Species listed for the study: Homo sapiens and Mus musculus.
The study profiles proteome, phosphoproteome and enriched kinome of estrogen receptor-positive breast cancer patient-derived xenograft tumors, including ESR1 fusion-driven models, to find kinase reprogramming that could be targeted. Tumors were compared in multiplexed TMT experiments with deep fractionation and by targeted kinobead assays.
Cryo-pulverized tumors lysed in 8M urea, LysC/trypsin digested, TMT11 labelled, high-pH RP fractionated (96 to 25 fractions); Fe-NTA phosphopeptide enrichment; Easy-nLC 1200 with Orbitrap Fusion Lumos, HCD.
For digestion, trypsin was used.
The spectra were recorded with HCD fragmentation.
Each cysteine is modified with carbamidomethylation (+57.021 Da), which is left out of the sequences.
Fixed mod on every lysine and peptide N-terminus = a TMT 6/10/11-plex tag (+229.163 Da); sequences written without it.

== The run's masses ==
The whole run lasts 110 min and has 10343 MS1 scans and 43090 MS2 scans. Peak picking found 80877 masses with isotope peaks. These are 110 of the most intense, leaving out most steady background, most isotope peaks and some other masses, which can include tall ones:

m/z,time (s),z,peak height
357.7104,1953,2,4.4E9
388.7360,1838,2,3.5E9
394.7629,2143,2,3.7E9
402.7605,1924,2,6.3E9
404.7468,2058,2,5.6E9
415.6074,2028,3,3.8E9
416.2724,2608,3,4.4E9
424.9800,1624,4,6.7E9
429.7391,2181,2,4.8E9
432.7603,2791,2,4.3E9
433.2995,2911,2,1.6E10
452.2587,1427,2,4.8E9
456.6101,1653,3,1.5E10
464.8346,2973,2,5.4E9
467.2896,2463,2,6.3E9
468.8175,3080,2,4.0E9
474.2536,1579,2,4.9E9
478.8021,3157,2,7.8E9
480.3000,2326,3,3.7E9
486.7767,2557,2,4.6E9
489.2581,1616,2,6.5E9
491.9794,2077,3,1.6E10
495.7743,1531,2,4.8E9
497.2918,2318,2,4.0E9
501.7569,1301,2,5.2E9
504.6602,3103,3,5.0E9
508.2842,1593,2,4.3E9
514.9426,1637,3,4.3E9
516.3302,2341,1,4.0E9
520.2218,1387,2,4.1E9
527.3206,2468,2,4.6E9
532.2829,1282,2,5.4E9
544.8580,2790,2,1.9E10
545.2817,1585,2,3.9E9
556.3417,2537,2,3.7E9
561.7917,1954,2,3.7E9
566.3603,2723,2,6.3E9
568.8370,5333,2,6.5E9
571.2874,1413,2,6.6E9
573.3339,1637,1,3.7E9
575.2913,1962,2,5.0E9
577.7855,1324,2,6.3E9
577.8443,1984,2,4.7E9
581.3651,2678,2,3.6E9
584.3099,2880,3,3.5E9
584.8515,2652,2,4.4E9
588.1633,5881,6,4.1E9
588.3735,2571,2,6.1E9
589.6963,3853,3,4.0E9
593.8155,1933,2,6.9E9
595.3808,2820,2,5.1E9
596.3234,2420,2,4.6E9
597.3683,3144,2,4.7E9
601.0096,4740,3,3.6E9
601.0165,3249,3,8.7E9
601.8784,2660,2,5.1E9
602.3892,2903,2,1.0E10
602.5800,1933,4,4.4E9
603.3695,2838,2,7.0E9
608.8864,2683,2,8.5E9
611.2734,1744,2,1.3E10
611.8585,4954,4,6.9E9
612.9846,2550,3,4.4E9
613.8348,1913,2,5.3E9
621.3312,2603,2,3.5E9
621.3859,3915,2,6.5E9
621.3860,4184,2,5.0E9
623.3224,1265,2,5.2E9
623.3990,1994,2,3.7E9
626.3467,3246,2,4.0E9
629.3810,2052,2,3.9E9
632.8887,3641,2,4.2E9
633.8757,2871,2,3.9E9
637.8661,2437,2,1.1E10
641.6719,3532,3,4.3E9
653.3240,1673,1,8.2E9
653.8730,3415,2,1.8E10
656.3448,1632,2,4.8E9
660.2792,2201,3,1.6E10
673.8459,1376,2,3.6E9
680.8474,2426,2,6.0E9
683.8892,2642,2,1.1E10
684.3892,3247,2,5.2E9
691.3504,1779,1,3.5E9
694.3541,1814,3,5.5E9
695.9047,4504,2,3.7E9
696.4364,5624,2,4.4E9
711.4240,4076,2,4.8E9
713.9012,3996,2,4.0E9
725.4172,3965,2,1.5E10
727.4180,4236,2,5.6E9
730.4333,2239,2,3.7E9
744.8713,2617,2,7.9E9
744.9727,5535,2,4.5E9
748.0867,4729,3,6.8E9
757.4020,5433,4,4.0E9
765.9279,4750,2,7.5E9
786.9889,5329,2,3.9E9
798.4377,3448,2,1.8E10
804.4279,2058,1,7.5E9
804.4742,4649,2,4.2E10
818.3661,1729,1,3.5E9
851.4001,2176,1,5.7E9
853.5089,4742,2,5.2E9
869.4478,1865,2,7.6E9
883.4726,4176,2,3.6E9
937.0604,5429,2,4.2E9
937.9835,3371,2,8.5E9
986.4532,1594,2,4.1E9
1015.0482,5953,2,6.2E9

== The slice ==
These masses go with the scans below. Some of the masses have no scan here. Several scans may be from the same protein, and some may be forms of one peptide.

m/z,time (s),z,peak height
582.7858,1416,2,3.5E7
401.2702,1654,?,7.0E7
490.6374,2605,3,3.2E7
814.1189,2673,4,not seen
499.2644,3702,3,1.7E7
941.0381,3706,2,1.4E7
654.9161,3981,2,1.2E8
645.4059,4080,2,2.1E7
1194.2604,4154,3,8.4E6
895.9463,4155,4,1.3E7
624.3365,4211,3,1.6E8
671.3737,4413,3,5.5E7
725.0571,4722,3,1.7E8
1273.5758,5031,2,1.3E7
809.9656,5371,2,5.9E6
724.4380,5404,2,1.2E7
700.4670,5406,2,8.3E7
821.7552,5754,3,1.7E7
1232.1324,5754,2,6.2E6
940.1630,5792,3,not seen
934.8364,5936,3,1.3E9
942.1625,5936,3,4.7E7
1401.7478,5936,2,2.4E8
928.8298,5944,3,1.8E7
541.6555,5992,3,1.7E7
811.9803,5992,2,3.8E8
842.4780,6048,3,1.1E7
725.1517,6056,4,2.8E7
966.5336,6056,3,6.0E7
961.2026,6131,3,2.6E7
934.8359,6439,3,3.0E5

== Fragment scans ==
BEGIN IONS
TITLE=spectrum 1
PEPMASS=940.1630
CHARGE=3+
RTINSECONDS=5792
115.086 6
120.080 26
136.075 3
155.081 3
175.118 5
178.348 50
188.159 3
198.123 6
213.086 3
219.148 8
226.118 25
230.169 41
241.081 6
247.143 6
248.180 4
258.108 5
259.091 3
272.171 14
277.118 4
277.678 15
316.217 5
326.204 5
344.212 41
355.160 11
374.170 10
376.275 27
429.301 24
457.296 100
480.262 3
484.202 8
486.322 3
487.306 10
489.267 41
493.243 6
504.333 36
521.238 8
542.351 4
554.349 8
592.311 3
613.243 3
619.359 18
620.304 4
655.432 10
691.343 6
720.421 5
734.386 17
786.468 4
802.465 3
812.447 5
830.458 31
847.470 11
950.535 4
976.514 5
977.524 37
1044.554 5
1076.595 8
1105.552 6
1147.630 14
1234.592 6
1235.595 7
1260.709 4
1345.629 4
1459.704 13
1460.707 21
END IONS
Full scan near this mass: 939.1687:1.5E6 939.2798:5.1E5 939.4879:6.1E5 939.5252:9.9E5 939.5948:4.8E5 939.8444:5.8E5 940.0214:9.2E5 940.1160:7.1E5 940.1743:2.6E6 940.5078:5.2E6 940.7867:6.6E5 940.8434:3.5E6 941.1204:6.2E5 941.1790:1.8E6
Peaks accounted for:
immonium F 120.080
immonium Y 136.075
int. PQ-CO 198.123
int. FV-CO 219.148
int. PQ 226.118
cleaved tag 230.169
int. EE-H2O 241.081
int. FV 247.143
int. QE 258.108
int. EE 259.091
int. P(+15.99)Y 277.118
a1 316.217
b1 344.212
int. PQE 355.160
int. PP(+15.99)Y 374.170
y1 376.275
a2 429.301
b2 457.296
int. PQEE 484.202
y2-H2O 486.322
y2-NH3 487.306
y2 504.333
int. PP(+15.99)YF 521.238
b3 554.349
int. PQEEE 613.243
y3 619.359
int. PP(+15.99)YFV 620.304
int. PP(+15.99)YFVA 691.343
y4 734.386
a5 802.465
b5-H2O 812.447
b5 830.458
y5 847.470
y6 976.514
b6 977.524
b7 1076.595
y7 1105.552
b8 1147.630
y8 1234.592
y8 M+1 1235.595
b9 1260.709
y9-NH3 1345.629
y10 1459.704
y10 M+1 1460.707
Candidates:
  NIPP(+15.99)YFVALVPQEEELDDQK 0.65
  none of these 0.35
From: X-ray repair cross-complementing protein 6 (XRCC6, P12956, Homo sapiens), if the peptide is right

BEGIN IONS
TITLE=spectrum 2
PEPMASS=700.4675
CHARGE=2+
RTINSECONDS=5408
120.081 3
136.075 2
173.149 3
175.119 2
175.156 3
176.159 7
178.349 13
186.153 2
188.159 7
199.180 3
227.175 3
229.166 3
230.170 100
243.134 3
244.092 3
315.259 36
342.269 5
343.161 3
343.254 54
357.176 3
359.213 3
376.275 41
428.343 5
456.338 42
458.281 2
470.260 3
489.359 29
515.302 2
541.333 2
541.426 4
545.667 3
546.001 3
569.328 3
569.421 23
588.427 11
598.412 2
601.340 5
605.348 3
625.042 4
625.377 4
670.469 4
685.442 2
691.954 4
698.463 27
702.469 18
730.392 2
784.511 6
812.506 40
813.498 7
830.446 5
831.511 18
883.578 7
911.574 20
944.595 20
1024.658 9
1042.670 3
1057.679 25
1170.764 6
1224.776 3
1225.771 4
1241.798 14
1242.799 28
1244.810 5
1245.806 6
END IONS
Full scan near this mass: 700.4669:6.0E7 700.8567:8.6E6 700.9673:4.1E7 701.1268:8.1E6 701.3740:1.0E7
Peaks accounted for:
int. LL-CO 199.180
int. LL 227.175
cleaved tag 230.170
int. LE 243.134
int. EN 244.092
a1 315.259
int. ENV 343.161
b1 343.254
int. LEN 357.176
y1 376.275
a2 428.343
b2 456.338
int. LLEN 470.260
y2 489.359
a3 541.426
b3 569.421
y3 588.427
a4 670.469
y4-NH3 685.442
precursor-NH3++ 691.954
b4 698.463
y4 702.469
a5 784.511
b5 812.506
y5-H2O 813.498
y5 831.511
a6 883.578
b6 911.574
y6 944.595
b7 1024.658
y7 1057.679
Candidates:
  ILLENVLK 0.99
From: Ubiquitin-protein ligase E3C (UBE3C, Q15386, Homo sapiens)

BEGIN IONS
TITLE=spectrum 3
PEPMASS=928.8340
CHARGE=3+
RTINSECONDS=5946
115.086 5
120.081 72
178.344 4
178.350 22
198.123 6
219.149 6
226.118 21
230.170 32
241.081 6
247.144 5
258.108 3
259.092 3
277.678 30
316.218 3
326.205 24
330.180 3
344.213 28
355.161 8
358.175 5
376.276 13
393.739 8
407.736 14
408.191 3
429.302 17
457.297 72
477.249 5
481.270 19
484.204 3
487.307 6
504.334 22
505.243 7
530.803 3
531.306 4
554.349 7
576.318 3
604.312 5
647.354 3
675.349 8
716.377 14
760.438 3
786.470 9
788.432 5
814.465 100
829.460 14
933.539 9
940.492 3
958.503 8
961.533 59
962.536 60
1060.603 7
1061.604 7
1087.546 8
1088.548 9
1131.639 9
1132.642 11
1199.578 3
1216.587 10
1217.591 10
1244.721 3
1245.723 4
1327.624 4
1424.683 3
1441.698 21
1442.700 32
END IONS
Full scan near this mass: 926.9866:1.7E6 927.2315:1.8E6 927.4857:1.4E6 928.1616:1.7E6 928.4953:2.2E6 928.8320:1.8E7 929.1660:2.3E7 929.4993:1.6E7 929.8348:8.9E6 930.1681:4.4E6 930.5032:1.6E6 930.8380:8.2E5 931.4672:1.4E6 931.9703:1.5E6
Peaks accounted for:
immonium F 120.081
int. PQ-CO 198.123
int. FV-CO 219.149
int. PQ 226.118
cleaved tag 230.170
int. EE-H2O 241.081
int. FV 247.144
int. QE 258.108
int. EE 259.092
a1 316.218
b1 344.213
int. PQE 355.161
int. PPY 358.175
y1 376.276
int. PYF 408.191
a2 429.302
b2 457.297
int. PQEE 484.204
y2-NH3 487.307
y2 504.334
int. PPYF 505.243
b3 554.349
int. PPYFV 604.312
int. PPYFVA 675.349
y4 716.377
a5 786.470
b5 814.465
y5 829.460
a6 933.539
y6-H2O 940.492
y6 958.503
b6 961.533
b6 M+1 962.536
b7 1060.603
b7 M+1 1061.604
y7 1087.546
y7 M+1 1088.548
b8 1131.639
b8 M+1 1132.642
y8 1216.587
y8 M+1 1217.591
b9 1244.721
b9 M+1 1245.723
y9-NH3 1327.624
y10-NH3 1424.683
y10 1441.698
y10 M+1 1442.700
Candidates:
  NIPPYFVALVPQEEELD(-18.01)DQK 0.50
  NIPPYFVALVPQEEELDD(-18.01)QK 0.40
Same sequence; the site is what is uncertain.
From: X-ray repair cross-complementing protein 6 (XRCC6, P12956, Homo sapiens)

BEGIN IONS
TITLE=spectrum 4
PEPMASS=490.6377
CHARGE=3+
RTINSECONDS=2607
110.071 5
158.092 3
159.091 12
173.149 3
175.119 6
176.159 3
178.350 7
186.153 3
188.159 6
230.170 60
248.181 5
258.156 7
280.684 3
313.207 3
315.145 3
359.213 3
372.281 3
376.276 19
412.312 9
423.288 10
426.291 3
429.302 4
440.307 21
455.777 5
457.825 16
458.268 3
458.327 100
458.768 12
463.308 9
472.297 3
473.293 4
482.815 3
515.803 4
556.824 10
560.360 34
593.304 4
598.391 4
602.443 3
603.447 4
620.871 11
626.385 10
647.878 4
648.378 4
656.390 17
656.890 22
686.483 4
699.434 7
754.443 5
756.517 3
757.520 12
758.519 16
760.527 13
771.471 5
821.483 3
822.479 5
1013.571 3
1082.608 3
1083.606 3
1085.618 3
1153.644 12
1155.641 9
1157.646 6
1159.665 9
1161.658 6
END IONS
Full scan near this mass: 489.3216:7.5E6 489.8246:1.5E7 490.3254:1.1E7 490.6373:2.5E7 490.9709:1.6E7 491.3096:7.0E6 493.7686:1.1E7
Peaks accounted for:
immonium W 159.091
cleaved tag 230.170
y3++ 280.684
y1 376.276
a2 412.312
b2 440.307
b5++ 455.777
y2 463.308
y6++ 515.803
y3 560.360
a3 598.391
b3 626.385
y4-NH3 699.434
b4 754.443
y6-NH3 1013.571
Candidates:
  PIWQRPSK 0.99
From: Endoplasmin (HSP90B1, P14625, Homo sapiens)

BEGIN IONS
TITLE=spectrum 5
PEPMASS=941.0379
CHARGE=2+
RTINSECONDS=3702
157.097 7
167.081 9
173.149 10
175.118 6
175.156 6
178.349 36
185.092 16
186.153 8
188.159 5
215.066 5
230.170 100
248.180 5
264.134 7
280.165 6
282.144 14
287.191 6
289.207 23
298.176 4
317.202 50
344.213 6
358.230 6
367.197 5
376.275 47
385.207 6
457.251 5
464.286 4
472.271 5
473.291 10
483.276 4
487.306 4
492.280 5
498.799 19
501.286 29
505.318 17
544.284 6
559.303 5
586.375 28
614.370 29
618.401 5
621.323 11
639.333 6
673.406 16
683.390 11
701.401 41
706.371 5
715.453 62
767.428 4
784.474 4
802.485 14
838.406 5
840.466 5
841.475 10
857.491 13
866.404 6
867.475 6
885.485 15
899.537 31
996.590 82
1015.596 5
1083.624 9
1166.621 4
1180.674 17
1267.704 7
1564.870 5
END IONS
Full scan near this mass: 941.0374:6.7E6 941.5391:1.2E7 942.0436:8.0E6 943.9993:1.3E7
Peaks accounted for:
int. PS-CO 157.097
int. PS-H2O 167.081
int. PS 185.092
cleaved tag 230.170
int. PSP-H2O 264.134
int. PSL-H2O 280.165
int. PSP 282.144
a1 289.207
int. PSL 298.176
b1 317.202
y1 376.275
int. PSLS 385.207
a3 473.291
b3-H2O 483.276
y2-H2O 487.306
int. PPSPL 492.280
y7++ 498.799
b3 501.286
y2 505.318
a4 586.375
b4 614.370
y3 618.401
int. PPSPLE 621.323
a5 673.406
b5-H2O 683.390
b5 701.401
y4 715.453
y5-H2O 784.474
y5 802.485
a7 857.491
b7-H2O 867.475
b7 885.485
y6 899.537
y7 996.590
y8 1083.624
b10 1166.621
y9 1180.674
y10 1267.704
y13 1564.870
Candidates:
  SPSLSPSPPSPLEK 0.50
  SPSLSPSPPSPIEK 0.50
Leucine and isoleucine cannot be told apart here.
From: Microtubule-associated protein 1B (MAP1B, P46821, Homo sapiens)

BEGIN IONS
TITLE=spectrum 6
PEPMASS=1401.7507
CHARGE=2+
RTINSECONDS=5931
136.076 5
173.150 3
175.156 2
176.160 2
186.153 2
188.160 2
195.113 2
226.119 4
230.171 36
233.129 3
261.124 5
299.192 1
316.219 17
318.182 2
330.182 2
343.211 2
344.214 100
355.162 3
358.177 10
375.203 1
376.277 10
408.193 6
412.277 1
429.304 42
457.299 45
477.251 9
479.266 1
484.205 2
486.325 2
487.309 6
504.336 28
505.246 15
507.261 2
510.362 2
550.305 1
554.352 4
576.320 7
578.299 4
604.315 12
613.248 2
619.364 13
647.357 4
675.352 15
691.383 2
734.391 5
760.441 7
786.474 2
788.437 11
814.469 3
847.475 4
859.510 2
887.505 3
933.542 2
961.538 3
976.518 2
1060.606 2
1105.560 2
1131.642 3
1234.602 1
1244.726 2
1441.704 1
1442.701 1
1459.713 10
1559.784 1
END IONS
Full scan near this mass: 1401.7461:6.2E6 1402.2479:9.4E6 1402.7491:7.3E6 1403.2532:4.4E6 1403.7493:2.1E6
Peaks accounted for:
immonium Y 136.076
int. PP 195.113
int. PQ 226.119
cleaved tag 230.171
int. PY-CO 233.129
int. PY 261.124
a1 316.219
int. FVA 318.182
b1 344.214
int. PQE 355.162
int. PPY 358.177
y1 376.277
int. PYF 408.193
a2 429.304
b2 457.299
int. PQEE 484.205
y2-H2O 486.325
y2-NH3 487.309
y2 504.336
int. PPYF 505.246
int. PYFV 507.261
b3 554.352
int. PYFVA 578.299
int. PPYFV 604.315
int. PQEEE 613.248
y3 619.364
int. PPYFVA 675.352
int. PYFVAL 691.383
y4 734.391
a5 786.474
b5 814.469
y5 847.475
a6 933.542
b6 961.538
y6 976.518
b7 1060.606
y7 1105.560
b8 1131.642
y8 1234.602
b9 1244.726
y10-H2O 1441.704
y10-NH3 1442.701
y10 1459.713
Candidates:
  NIPPYFVALVPQEEELDDQK 0.99
From: X-ray repair cross-complementing protein 6 (XRCC6, P12956, Homo sapiens)

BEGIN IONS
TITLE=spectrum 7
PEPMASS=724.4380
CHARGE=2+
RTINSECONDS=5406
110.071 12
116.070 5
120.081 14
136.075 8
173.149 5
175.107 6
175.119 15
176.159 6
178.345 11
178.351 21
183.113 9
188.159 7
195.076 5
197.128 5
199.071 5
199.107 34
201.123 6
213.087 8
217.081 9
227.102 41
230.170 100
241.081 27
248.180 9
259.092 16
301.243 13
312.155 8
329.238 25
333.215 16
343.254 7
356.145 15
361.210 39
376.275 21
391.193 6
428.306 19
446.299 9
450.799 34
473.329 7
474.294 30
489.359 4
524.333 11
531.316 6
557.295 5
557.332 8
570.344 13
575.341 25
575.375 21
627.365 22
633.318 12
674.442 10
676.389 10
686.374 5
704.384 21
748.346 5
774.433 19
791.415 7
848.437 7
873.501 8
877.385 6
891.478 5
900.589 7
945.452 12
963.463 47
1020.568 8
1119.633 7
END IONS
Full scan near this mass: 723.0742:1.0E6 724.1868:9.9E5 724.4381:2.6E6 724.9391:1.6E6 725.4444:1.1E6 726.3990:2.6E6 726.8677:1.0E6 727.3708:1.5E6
Peaks accounted for: no assignments
Candidates: no confident match

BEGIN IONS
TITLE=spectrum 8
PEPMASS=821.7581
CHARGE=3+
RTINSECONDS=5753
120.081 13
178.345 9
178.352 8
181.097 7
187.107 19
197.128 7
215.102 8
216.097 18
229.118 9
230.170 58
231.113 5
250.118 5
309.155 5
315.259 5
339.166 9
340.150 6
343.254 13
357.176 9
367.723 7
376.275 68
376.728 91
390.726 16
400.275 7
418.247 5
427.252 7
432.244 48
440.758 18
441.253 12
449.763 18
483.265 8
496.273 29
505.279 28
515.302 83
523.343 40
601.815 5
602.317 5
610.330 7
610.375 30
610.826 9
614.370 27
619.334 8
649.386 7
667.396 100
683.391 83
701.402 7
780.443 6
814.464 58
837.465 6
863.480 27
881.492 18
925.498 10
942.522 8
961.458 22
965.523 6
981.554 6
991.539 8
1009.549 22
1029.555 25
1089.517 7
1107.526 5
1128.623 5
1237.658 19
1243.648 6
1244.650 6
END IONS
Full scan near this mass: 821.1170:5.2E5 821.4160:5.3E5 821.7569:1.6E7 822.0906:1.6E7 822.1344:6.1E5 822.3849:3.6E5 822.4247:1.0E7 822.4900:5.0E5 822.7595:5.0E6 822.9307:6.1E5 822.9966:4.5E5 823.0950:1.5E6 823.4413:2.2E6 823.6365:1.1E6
Peaks accounted for:
immonium F 120.081
int. VS 187.107
int. DV 215.102
int. SQ 216.097
int. ID 229.118
cleaved tag 230.170
a1 315.259
b1 343.254
int. QID 357.176
y1 376.275
b2 400.275
b3 515.302
y2 523.343
y3 610.375
b4 614.370
y4-H2O 649.386
y4 667.396
b5-H3PO4 683.391
b6-H3PO4 780.443
y5 814.464
b7-H3PO4 881.492
y6-NH3 925.498
y6 942.522
b7-H2O 961.458
b8-H3PO4 1009.549
y7 1029.555
b8-H2O 1089.517
b8 1107.526
y8 1128.623
b10-H3PO4 1237.658
y9 1243.648
y9 M+1 1244.650
Candidates:
  LGDVS(+79.97)PTQIDVSQFGSFK 0.98
From: Microtubule-associated protein 1B (MAP1B, P46821, Homo sapiens)

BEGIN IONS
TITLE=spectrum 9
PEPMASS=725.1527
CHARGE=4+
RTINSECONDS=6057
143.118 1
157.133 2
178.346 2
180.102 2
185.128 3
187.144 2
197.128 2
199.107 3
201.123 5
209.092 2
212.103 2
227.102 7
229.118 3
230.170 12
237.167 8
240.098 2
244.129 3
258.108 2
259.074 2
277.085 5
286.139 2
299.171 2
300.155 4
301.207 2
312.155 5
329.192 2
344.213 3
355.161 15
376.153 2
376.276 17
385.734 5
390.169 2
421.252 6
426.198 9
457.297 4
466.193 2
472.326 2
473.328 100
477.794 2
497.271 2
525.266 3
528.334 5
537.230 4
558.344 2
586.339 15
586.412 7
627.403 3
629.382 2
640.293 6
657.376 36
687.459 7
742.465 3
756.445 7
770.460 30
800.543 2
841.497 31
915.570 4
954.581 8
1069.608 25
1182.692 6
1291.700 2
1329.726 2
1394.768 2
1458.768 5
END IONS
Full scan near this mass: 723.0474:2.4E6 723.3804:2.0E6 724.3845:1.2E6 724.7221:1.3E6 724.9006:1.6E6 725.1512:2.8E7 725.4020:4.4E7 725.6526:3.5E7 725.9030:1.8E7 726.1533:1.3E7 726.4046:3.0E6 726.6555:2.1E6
Peaks accounted for:
int. AL-CO 157.133
int. AL 185.128
int. EP-CO 199.107
int. LD-CO 201.123
int. EP-H2O 209.092
int. EP 227.102
int. LD 229.118
cleaved tag 230.170
y2++ 237.167
int. EQ-H2O 240.098
int. EQ 258.108
int. M(+15.99)E-H2O 259.074
int. M(+15.99)E 277.085
int. AVD 286.139
int. QAV 299.171
int. ALD 300.155
b1 344.213
int. PEQ 355.161
int. DLM(+15.99) 376.153
y1 376.276
int. LM(+15.99)E 390.169
int. PEQA 426.198
b2 457.297
y2 473.328
int. PEQAV 525.266
a3 558.344
b3 586.339
y3 586.412
a4 629.382
int. PEQAVD 640.293
b4 657.376
y4 687.459
a5 742.465
b5 770.460
y5 800.543
b6 841.497
y6 915.570
b7 954.581
b8 1069.608
b9 1182.692
b10 1329.726
b11-CH4SO 1394.768
b11 1458.768
Candidates:
  NLEALALDLM(+15.99)EPEQAVDLTLPK 0.99
From: X-ray repair cross-complementing protein 6 (XRCC6, P12956, Homo sapiens)

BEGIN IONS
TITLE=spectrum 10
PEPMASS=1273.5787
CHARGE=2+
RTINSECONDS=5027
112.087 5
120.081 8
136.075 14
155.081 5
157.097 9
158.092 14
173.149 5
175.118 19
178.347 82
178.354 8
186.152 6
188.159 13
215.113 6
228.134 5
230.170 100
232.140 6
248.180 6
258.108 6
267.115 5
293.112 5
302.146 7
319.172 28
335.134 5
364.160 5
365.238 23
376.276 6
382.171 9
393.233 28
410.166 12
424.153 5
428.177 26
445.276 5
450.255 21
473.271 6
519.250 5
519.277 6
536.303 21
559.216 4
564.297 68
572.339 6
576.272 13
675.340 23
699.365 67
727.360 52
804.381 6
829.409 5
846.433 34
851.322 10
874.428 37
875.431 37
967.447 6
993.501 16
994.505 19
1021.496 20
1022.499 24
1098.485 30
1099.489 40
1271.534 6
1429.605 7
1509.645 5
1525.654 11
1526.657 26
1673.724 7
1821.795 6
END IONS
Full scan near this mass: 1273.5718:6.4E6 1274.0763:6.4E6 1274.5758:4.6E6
Peaks accounted for:
immonium R-NH3 112.087
immonium F 120.081
immonium Y 136.075
int. PG 155.081
int. VG 157.097
y1-NH3 158.092
y1 175.118
y2-NH3 215.113
int. VGA 228.134
cleaved tag 230.170
y2 232.140
int. GAE 258.108
int. YE 293.112
y3-NH3 302.146
y3 319.172
int. GNY 335.134
a1 365.238
b1 393.233
int. MYE 424.153
int. PGTGD 428.177
b2 450.255
y5 519.250
a3 536.303
int. PGTGDM 559.216
b3 564.297
y6 576.272
y7 675.340
a4 699.365
b4 727.360
y8 804.381
a5 846.433
b5 874.428
b5 M+1 875.431
y9 967.447
a6 993.501
a6 M+1 994.505
b6 1021.496
b6 M+1 1022.499
y10 1098.485
y10 M+1 1099.489
y15 1525.654
Candidates:
  YGNYFFPGTGDMYEVGAESGR 0.99
From: Histone deacetylase 3 (HDAC3, O15379, Homo sapiens)

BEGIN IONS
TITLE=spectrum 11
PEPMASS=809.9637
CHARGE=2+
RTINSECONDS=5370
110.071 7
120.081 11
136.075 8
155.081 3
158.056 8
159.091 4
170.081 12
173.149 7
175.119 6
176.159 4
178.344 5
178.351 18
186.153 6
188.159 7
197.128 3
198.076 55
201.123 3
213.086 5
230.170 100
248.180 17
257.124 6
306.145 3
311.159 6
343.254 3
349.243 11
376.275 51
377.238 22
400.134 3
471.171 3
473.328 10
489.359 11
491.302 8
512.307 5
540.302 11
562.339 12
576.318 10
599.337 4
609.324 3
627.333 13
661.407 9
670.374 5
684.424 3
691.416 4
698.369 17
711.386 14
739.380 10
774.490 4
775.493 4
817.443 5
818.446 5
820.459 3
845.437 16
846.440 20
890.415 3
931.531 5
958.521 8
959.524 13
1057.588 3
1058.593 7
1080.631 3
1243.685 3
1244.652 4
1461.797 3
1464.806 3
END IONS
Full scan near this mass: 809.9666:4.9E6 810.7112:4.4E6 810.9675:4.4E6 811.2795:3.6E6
Peaks accounted for:
immonium F 120.081
immonium Y 136.075
cleaved tag 230.170
int. SAF 306.145
a1 349.243
y1 376.275
b1 377.238
y2 491.302
a2 512.307
b2 540.302
y3 562.339
a3 599.337
b3-H2O 609.324
b3 627.333
y4 661.407
a4 670.374
b4 698.369
y5 774.490
a5 817.443
a5 M+1 818.446
b5 845.437
b6 958.521
b7 1057.588
Candidates:
  FYSAFLVADK 0.99
From: Endoplasmin (HSP90B1, P14625, Homo sapiens)

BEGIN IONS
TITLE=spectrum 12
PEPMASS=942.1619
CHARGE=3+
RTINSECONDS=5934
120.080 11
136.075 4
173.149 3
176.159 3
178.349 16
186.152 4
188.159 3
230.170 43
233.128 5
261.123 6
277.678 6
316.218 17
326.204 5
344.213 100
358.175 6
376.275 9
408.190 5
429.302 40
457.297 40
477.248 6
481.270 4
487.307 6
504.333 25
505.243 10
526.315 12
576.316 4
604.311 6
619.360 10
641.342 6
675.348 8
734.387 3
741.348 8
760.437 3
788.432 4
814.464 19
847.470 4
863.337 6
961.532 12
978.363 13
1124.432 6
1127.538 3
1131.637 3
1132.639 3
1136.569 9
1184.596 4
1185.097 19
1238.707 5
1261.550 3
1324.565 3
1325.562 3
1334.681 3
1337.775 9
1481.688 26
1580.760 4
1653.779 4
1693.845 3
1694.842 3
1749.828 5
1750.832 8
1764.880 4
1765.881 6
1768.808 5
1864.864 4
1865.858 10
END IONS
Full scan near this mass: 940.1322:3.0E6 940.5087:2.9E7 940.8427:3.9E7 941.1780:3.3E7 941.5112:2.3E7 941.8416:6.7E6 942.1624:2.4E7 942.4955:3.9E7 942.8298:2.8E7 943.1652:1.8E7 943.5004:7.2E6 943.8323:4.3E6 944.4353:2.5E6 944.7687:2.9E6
Against scan 6, this peptide measures about 21.98 Da heavier. Recurring here: scan 6's b5, b6, b8, y1, y2, y3, y4 and y5. Moved by the same mass: that scan's y7 to 1127.538, y10 to 1481.688.
Peaks accounted for:
immonium F 120.080
immonium Y 136.075
cleaved tag 230.170
int. PY-CO 233.128
int. PY 261.123
a1 316.218
b1 344.213
int. PPY 358.175
y1 376.275
int. PYF 408.190
a2 429.302
b2 457.297
y2-NH3 487.307
y2 504.333
int. PPYF 505.243
int. PPYFV 604.311
y3 619.360
int. PPYFVA 675.348
y4 734.387
y10++ 741.348
b5 814.464
y5 847.470
b6 961.532
y7 1127.538
b8 1131.637
b8 M+1 1132.639
y18++ 1184.596
y10 1481.688
y11 1580.760
y12 1693.845
y12 M+1 1694.842
y13 1764.880
y13 M+1 1765.881
Candidates:
  NIPPYFVALVPQEEELDDQK with a sodium ion in place of a proton (+21.982 Da); the site is not settled 0.90
From: X-ray repair cross-complementing protein 6 (XRCC6, P12956, Homo sapiens)

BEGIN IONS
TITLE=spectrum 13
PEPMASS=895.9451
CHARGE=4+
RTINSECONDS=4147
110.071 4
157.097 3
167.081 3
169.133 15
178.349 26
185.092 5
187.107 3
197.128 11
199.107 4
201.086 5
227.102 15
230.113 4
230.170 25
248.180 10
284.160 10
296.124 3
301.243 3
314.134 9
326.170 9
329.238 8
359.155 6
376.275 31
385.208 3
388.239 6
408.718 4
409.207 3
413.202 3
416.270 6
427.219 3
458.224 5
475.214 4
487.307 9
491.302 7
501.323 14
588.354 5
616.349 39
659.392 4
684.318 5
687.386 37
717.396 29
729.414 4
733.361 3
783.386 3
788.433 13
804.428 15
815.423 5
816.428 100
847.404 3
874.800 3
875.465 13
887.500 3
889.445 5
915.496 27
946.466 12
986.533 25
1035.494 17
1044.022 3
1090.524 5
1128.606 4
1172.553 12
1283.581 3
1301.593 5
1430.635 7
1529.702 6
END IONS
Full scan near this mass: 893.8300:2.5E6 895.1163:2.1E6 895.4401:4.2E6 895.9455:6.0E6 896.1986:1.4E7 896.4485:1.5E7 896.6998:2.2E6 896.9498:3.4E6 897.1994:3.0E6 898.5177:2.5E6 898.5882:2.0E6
Peaks accounted for:
immonium H 110.071
int. SP-CO 157.097
int. SP-H2O 167.081
int. PV-CO 169.133
int. SP 185.092
int. VS 187.107
int. PV 197.128
int. PE-CO 199.107
int. AE 201.086
int. PE 227.102
int. TQ 230.113
cleaved tag 230.170
int. PVS 284.160
int. SPE-H2O 296.124
a1 301.243
int. SPE 314.134
int. PEV 326.170
b1 329.238
int. TQE 359.155
y1 376.275
int. VSPE 413.202
b2 416.270
int. PEVT 427.219
int. EVTQ 458.224
b3 487.307
y2 491.302
a4 588.354
b4 616.349
a5 659.392
int. PEVTQE 684.318
b5 687.386
y4 717.396
a6 788.433
y5 804.428
b6 816.428
y6 875.465
a7 887.500
b7 915.496
b8 986.533
y7 1035.494
y8 1172.553
y9-H2O 1283.581
y9 1301.593
y10 1430.635
y11 1529.702
Candidates:
  VSAEAEVAPVSPEVTQEVVEEHCASPEDK 0.99
From: Microtubule-associated protein 1B (MAP1B, P46821, Homo sapiens)

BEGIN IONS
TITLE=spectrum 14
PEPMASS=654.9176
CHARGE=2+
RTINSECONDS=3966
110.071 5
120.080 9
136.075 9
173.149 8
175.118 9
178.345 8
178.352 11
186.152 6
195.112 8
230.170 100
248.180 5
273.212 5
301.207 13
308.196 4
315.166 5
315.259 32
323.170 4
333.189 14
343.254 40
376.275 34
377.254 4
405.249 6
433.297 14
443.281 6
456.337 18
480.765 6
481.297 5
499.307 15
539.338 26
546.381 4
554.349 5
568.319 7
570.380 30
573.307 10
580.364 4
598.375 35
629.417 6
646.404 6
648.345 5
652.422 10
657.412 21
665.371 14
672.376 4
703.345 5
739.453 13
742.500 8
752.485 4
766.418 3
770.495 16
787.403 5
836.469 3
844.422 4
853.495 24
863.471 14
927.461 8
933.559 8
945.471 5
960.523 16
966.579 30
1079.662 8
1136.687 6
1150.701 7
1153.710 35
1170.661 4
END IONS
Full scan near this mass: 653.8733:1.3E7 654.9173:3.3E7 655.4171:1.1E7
Peaks accounted for:
immonium Y 136.075
cleaved tag 230.170
int. INS 315.166
a1 315.259
b1 343.254
y1 376.275
b2 456.337
y2 539.338
b3 570.380
a4 629.417
precursor-NH3++ 646.404
y3 652.422
b4 657.412
y4 739.453
a5 742.500
b5-H2O 752.485
b5 770.495
y5-NH3 836.469
y5 853.495
b6 933.559
y6 966.579
Candidates:
  IINSLYK 0.99
From: Endoplasmin (HSP90B1, P14625, Homo sapiens)

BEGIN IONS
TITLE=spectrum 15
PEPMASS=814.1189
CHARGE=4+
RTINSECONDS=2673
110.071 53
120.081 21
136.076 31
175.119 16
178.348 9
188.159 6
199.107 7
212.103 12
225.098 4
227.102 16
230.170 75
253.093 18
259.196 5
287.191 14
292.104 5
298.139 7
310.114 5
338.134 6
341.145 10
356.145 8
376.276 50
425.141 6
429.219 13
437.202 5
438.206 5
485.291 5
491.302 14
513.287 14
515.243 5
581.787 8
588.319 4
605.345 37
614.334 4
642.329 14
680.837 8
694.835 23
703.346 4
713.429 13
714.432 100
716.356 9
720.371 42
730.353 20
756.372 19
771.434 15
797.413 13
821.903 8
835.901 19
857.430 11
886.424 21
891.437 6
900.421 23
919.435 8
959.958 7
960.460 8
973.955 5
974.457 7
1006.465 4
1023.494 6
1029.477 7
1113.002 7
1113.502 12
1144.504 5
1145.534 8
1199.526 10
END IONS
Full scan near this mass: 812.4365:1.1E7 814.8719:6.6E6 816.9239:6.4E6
Peaks accounted for:
immonium H 110.071
immonium F 120.081
immonium Y 136.076
int. PE-CO 199.107
int. PN 212.103
int. DH-CO 225.098
int. PE 227.102
cleaved tag 230.170
int. DH 253.093
a1 259.196
b1 287.191
int. PEA 298.139
int. GDH 310.114
int. PEE-H2O 338.134
int. PNE 341.145
int. PEE 356.145
y1 376.276
int. DGDH 425.141
y5++ 429.219
a3 485.291
y2 491.302
b3 513.287
y7++ 515.243
b8++ 581.787
y3-NH3 588.319
y3 605.345
a4 614.334
b4 642.329
b10++ 694.835
y4-NH3 703.346
y4 720.371
b11++ 730.353
b5 756.372
b13++ 835.901
y5 857.430
a6 891.437
b14++ 900.421
b6 919.435
b15++ 973.955
b15++ M+1 974.457
b7 1006.465
y7 1029.477
b17++ 1113.002
b17++ M+1 1113.502
y8 1144.504
b8-NH3 1145.534
Candidates:
  GPEENYSRPEAPNEFYDGDHDNDK 0.99
From: Histone deacetylase 3 (HDAC3, O15379, Homo sapiens)

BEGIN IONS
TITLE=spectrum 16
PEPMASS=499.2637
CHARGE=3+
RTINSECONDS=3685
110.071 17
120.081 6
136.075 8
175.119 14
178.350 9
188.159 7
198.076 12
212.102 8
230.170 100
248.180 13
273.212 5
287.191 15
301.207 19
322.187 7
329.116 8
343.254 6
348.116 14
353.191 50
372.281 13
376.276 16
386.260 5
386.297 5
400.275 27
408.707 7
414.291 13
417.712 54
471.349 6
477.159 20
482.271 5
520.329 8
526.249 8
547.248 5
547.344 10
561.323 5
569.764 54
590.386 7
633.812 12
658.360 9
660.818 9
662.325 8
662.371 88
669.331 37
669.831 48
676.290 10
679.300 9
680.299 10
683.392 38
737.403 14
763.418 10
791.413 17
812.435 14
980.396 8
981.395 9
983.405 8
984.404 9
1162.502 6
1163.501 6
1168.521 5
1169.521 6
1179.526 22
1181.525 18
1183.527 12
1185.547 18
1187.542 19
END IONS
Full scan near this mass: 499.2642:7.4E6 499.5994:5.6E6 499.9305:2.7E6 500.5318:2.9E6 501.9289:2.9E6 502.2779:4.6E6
Peaks accounted for:
immonium F 120.081
immonium Y 136.075
cleaved tag 230.170
b1 287.191
a2 372.281
y1 376.276
b2 400.275
y5-H2O++ 408.707
y5++ 417.712
y3 520.329
b3 547.344
b4 662.371
y4 683.392
Candidates:
  GLFDEYGSK and a sodium ion in place of a proton (+21.982 Da), position not fixed by the fragments 0.90
From: Endoplasmin (HSP90B1, P14625, Homo sapiens) (or a close relative)

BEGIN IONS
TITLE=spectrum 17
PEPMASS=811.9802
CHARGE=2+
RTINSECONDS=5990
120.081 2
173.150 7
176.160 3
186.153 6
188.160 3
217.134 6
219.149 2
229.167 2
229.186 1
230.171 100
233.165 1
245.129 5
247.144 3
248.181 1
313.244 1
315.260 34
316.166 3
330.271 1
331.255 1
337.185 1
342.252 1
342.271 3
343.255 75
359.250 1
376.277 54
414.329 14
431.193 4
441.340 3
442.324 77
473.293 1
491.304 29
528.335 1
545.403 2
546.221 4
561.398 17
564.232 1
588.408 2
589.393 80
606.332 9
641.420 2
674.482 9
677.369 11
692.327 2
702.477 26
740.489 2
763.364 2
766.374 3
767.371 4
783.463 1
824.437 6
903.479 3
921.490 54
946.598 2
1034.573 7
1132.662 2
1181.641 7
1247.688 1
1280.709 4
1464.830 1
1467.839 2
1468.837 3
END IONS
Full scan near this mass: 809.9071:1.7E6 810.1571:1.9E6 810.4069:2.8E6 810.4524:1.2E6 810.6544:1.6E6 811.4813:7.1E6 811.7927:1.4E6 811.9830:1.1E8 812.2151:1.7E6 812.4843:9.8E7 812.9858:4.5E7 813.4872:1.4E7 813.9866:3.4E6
Peaks accounted for:
immonium F 120.081
int. PF-CO 217.134
int. VF-CO 219.149
cleaved tag 230.171
int. PF 245.129
int. VF 247.144
a1 315.260
int. PFA 316.166
b1 343.255
y1-NH3 359.250
y1 376.277
a2 414.329
int. PFAD 431.193
b2 442.324
y2-H2O 473.293
y2 491.304
int. PFADD 546.221
a3 561.398
b3 589.393
y3 606.332
a4 674.482
y4 677.369
b4 702.477
y5 824.437
y6-H2O 903.479
y6 921.490
b6 946.598
y7 1034.573
b8 1132.662
y8 1181.641
b9 1247.688
y9 1280.709
Candidates:
  LVFLPFADDK 0.99
From: X-ray repair cross-complementing protein 6 (XRCC6, P12956, Homo sapiens)

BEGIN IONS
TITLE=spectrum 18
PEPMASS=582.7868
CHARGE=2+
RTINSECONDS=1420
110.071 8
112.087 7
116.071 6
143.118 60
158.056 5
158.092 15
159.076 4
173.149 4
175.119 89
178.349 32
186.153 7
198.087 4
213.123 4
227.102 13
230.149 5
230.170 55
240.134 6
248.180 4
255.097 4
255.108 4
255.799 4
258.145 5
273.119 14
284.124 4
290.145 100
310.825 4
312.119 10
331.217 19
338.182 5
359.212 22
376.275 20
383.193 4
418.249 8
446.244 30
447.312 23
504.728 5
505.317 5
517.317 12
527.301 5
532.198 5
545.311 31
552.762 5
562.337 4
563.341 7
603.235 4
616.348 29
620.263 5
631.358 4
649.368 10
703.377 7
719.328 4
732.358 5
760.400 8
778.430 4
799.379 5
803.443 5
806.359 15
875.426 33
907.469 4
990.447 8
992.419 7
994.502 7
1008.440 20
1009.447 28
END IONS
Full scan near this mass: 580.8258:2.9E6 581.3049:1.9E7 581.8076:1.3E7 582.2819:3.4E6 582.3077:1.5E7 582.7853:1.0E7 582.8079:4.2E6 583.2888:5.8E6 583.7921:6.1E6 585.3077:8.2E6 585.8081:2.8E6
Peaks accounted for:
immonium R-NH3 112.087
y1-NH3 158.092
int. AS 159.076
y1 175.119
cleaved tag 230.170
int. SVA-H2O 240.134
int. SVA 258.145
y2-NH3 273.119
y2 290.145
a1 331.217
b1 359.212
a2 418.249
b2 446.244
a3 517.317
b3-H2O 527.301
y5-NH3 532.198
b3 545.311
y6-NH3 603.235
b4 616.348
y6 620.263
b5 703.377
y7 719.328
b6 760.400
y8 806.359
b7 875.426
b8 990.447
Candidates:
  ESVASGDDR 0.99
From: Microtubule-associated protein 1B (MAP1B, P46821, Homo sapiens)

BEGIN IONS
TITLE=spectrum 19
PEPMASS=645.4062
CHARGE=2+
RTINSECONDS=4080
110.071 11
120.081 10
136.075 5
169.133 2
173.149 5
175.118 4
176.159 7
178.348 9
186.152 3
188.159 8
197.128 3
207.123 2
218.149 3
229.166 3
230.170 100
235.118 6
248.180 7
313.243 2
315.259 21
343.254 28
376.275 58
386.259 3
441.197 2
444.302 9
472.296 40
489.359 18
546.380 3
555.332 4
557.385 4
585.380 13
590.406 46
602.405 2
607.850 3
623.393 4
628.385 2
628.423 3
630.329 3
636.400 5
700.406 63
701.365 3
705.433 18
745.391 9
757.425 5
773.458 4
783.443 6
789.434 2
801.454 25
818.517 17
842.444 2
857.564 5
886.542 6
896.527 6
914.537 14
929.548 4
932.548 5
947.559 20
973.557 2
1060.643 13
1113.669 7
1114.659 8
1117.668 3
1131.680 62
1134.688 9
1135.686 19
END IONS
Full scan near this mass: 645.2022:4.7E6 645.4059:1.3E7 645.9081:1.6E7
Peaks accounted for:
cleaved tag 230.170
a1 315.259
b1 343.254
y1 376.275
a2 444.302
b2 472.296
y2 489.359
a3 557.385
b3 585.380
y3 590.406
precursor-H2O++ 636.400
b4 700.406
y4 705.433
a5 773.458
b5-H2O 783.443
b5 801.454
y5 818.517
a6 886.542
b6-H2O 896.527
b6 914.537
y6-H2O 929.548
y6 947.559
Candidates:
  LELDTIK 0.70
  IEIDTIK 0.25
  LEIDTIK 0.05
Leucine and isoleucine cannot be told apart here.
From: Endoplasmin (HSP90B1, P14625, Homo sapiens) (or a close relative)

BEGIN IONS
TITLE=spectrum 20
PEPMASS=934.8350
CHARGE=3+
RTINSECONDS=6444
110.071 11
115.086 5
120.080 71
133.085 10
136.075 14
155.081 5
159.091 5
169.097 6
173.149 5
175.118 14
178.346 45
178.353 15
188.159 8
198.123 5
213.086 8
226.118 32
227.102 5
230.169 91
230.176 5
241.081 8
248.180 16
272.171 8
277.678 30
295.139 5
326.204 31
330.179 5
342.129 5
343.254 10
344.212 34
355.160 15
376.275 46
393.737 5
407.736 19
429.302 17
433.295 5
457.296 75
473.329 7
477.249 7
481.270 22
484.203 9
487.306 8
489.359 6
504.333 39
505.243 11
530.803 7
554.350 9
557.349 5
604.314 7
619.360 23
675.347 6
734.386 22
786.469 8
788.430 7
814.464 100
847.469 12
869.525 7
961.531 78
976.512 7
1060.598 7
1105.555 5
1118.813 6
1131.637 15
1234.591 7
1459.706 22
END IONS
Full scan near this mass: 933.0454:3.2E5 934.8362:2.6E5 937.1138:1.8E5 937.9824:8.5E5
Same neutral mass as scan 6, at another charge, but 9 min later. Shared peaks include scan 6's y2, y3, y4, y5, y6, y7, y8 and y10.
Peaks accounted for:
immonium F 120.080
immonium Y 136.075
int. PQ-CO 198.123
int. PQ 226.118
cleaved tag 230.169
b1 344.212
int. PQE 355.160
y1 376.275
a2 429.302
b2 457.296
int. PQEE 484.203
y2-NH3 487.306
y2 504.333
int. PPYF 505.243
b3 554.350
int. PPYFV 604.314
y3 619.360
int. PPYFVA 675.347
y4 734.386
a5 786.469
b5 814.464
y5 847.469
b6 961.531
y6 976.512
b7 1060.598
y7 1105.555
b8 1131.637
y8 1234.591
y10 1459.706
Candidates:
  NIPPYFVALVPQEEELDDQK 0.99
From: X-ray repair cross-complementing protein 6 (XRCC6, P12956, Homo sapiens)

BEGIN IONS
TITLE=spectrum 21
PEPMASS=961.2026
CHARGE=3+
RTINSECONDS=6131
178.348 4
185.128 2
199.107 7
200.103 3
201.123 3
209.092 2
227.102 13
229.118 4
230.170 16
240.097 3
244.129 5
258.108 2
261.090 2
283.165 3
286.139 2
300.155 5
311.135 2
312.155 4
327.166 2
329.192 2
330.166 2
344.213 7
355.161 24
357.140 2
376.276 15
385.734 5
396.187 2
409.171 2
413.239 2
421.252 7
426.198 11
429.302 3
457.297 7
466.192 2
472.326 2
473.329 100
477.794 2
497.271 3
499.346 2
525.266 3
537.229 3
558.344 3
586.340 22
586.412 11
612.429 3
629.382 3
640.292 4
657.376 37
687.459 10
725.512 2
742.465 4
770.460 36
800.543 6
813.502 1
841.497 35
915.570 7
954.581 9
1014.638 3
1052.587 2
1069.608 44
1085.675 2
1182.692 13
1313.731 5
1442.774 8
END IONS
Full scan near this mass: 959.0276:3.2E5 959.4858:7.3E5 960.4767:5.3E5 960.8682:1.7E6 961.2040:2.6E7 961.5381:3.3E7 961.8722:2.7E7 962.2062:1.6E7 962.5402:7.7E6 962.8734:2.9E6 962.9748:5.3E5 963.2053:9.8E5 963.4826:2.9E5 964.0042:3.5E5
Relative to scan 9, the neutral mass is about 16.00 Da lighter. Shared peaks include that scan's b8, b9, y1, y2, y3, y4, y5 and y6. Moved by the same mass: that scan's b10 to 1313.731, b11 to 1442.774.
Peaks accounted for:
int. AL 185.128
int. EP-CO 199.107
int. QA 200.103
int. LD-CO 201.123
int. EP-H2O 209.092
int. EP 227.102
int. LD 229.118
cleaved tag 230.170
int. EQ-H2O 240.097
int. EQ 258.108
int. ME 261.090
int. AVD 286.139
int. ALD 300.155
int. DLT-H2O 312.155
int. DLT 330.166
b1 344.213
int. PEQ 355.161
y1 376.276
int. LALD 413.239
int. PEQA 426.198
a2 429.302
b2 457.297
y2 473.329
int. PEQAV 525.266
a3 558.344
b3 586.340
y3 586.412
a4 629.382
int. PEQAVD 640.292
b4 657.376
y4 687.459
a5 742.465
b5 770.460
y5 800.543
a6 813.502
b6 841.497
y6 915.570
b7 954.581
y7 1014.638
b8-NH3 1052.587
b8 1069.608
y8 1085.675
b9 1182.692
b10 1313.731
b11 1442.774
Candidates:
  NLEALALDLMEPEQAVDLTLPK 0.99
From: X-ray repair cross-complementing protein 6 (XRCC6, P12956, Homo sapiens)

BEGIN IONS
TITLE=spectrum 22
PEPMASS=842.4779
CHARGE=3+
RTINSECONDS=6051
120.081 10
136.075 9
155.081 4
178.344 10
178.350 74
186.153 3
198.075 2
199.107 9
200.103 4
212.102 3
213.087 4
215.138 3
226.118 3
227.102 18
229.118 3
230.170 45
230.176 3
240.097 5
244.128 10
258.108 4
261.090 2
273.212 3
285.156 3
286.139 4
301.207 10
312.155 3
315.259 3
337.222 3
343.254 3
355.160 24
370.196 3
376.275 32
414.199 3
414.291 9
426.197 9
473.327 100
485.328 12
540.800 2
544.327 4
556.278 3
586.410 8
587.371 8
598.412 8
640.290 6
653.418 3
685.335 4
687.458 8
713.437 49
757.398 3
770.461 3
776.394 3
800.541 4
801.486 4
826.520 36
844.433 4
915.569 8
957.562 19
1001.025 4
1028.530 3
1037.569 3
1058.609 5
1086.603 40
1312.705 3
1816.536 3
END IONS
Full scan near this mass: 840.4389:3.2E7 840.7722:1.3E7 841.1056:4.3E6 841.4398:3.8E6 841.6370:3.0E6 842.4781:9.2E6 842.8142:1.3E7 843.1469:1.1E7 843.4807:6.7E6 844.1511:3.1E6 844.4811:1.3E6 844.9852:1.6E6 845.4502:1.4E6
Against scan 21, this peptide measures about 356.17 Da lighter. Recurring here: scan 21's y1, y2, y3, y4, y5 and y6. Shifted by that mass: scan 21's b4 to 301.207 (b1 here), b5 to 414.291 (b2 here), b6 to 485.328 (b3 here), b7 to 598.412 (b4 here), b8 to 713.437 (b5 here).
Peaks accounted for:
int. EP-CO 199.107
int. QA 200.103
int. LT 215.138
int. EP 227.102
int. LD 229.118
cleaved tag 230.170
int. EQ-H2O 240.097
int. EQ 258.108
int. ME 261.090
a1 273.212
int. AVD 286.139
b1 301.207
int. PEQ 355.160
y1 376.275
int. QAVD 414.199
b2 414.291
int. PEQA 426.197
y2 473.327
b3 485.328
y3 586.410
b4 598.412
int. PEQAVD 640.290
y4 687.458
b5 713.437
y5 800.541
b6 826.520
y6 915.569
b7 957.562
a8 1058.609
b8 1086.603
b10 1312.705
Candidates:
  ALALDLMEPEQAVDLTLPK 0.99
From: X-ray repair cross-complementing protein 6 (XRCC6, P12956, Homo sapiens)

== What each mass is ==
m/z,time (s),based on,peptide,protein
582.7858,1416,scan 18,ESVASGDDR,MAP1B
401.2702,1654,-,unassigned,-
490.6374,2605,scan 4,PIWQRPSK,HSP90B1
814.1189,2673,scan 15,GPEENYSRPEAPNEFYDGDHDNDK,HDAC3
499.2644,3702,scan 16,"GLFDEYGSK, carrying a sodium ion in place of a proton (+21.982 Da) at an undetermined site",HSP90B1 (or a close relative)
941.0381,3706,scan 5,SPSLSPSPPSPLEK (I or L uncertain),MAP1B
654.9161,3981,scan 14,IINSLYK,HSP90B1
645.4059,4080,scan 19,LELDTIK (I or L uncertain),HSP90B1 (or a close relative)
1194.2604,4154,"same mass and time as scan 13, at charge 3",VSAEAEVAPVSPEVTQEVVEEHCASPEDK,MAP1B
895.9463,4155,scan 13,VSAEAEVAPVSPEVTQEVVEEHCASPEDK,MAP1B
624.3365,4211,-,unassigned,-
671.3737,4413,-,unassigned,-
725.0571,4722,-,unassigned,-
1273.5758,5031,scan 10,YGNYFFPGTGDMYEVGAESGR,HDAC3
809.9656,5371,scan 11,FYSAFLVADK,HSP90B1
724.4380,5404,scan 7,unassigned,-
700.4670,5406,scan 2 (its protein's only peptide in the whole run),ILLENVLK,UBE3C (rests on one peptide)
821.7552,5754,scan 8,LGDVS(+79.97)PTQIDVSQFGSFK,MAP1B
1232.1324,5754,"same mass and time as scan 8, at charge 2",LGDVS(+79.97)PTQIDVSQFGSFK,MAP1B
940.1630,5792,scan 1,NIPP(+15.99)YFVALVPQEEELDDQK (uncertain),"XRCC6, if the peptide is right"
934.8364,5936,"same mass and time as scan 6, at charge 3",NIPPYFVALVPQEEELDDQK,XRCC6
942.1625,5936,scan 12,"NIPPYFVALVPQEEELDDQK and a sodium ion in place of a proton (+21.982 Da), position not fixed by the fragments",XRCC6
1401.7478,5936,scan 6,NIPPYFVALVPQEEELDDQK,XRCC6
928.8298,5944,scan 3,NIPPYFVALVPQEEELD(-18.01)DQK (site uncertain),XRCC6
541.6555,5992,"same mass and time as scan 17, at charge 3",LVFLPFADDK,XRCC6
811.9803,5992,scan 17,LVFLPFADDK,XRCC6
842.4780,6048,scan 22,ALALDLMEPEQAVDLTLPK,XRCC6
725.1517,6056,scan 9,NLEALALDLM(+15.99)EPEQAVDLTLPK,XRCC6
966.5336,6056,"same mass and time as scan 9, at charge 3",NLEALALDLM(+15.99)EPEQAVDLTLPK,XRCC6
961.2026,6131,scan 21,NLEALALDLMEPEQAVDLTLPK,XRCC6
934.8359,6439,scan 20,NIPPYFVALVPQEEELDDQK,XRCC6

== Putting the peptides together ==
- Scans 3, 6, 9, 12, 17, 20, 21 and 22: 4 peptides of X-ray repair cross-complementing protein 6 (XRCC6, P12956, Homo sapiens). These scans cover residues 405-424, 434-443 and 489-510 of its 609 residues. Scan 1 may belong here too.
- Scans 4, 11, 14, 16 and 19: 5 peptides of Endoplasmin (HSP90B1, P14625, Homo sapiens). These scans cover residues 89-95, 199-208, 259-265, 341-348 and 396-404 of its 803 residues. 2 of the peptides could also come from a close relative.
- Scans 5, 8, 13 and 18: 4 peptides of Microtubule-associated protein 1B (MAP1B, P46821, Homo sapiens). These scans cover residues 991-999, 1256-1269, 1288-1316 and 1497-1514 of its 2468 residues.
- Scans 10 and 15: 2 peptides of Histone deacetylase 3 (HDAC3, O15379, Homo sapiens). These scans cover residues 195-215 and 399-422 of its 428 residues.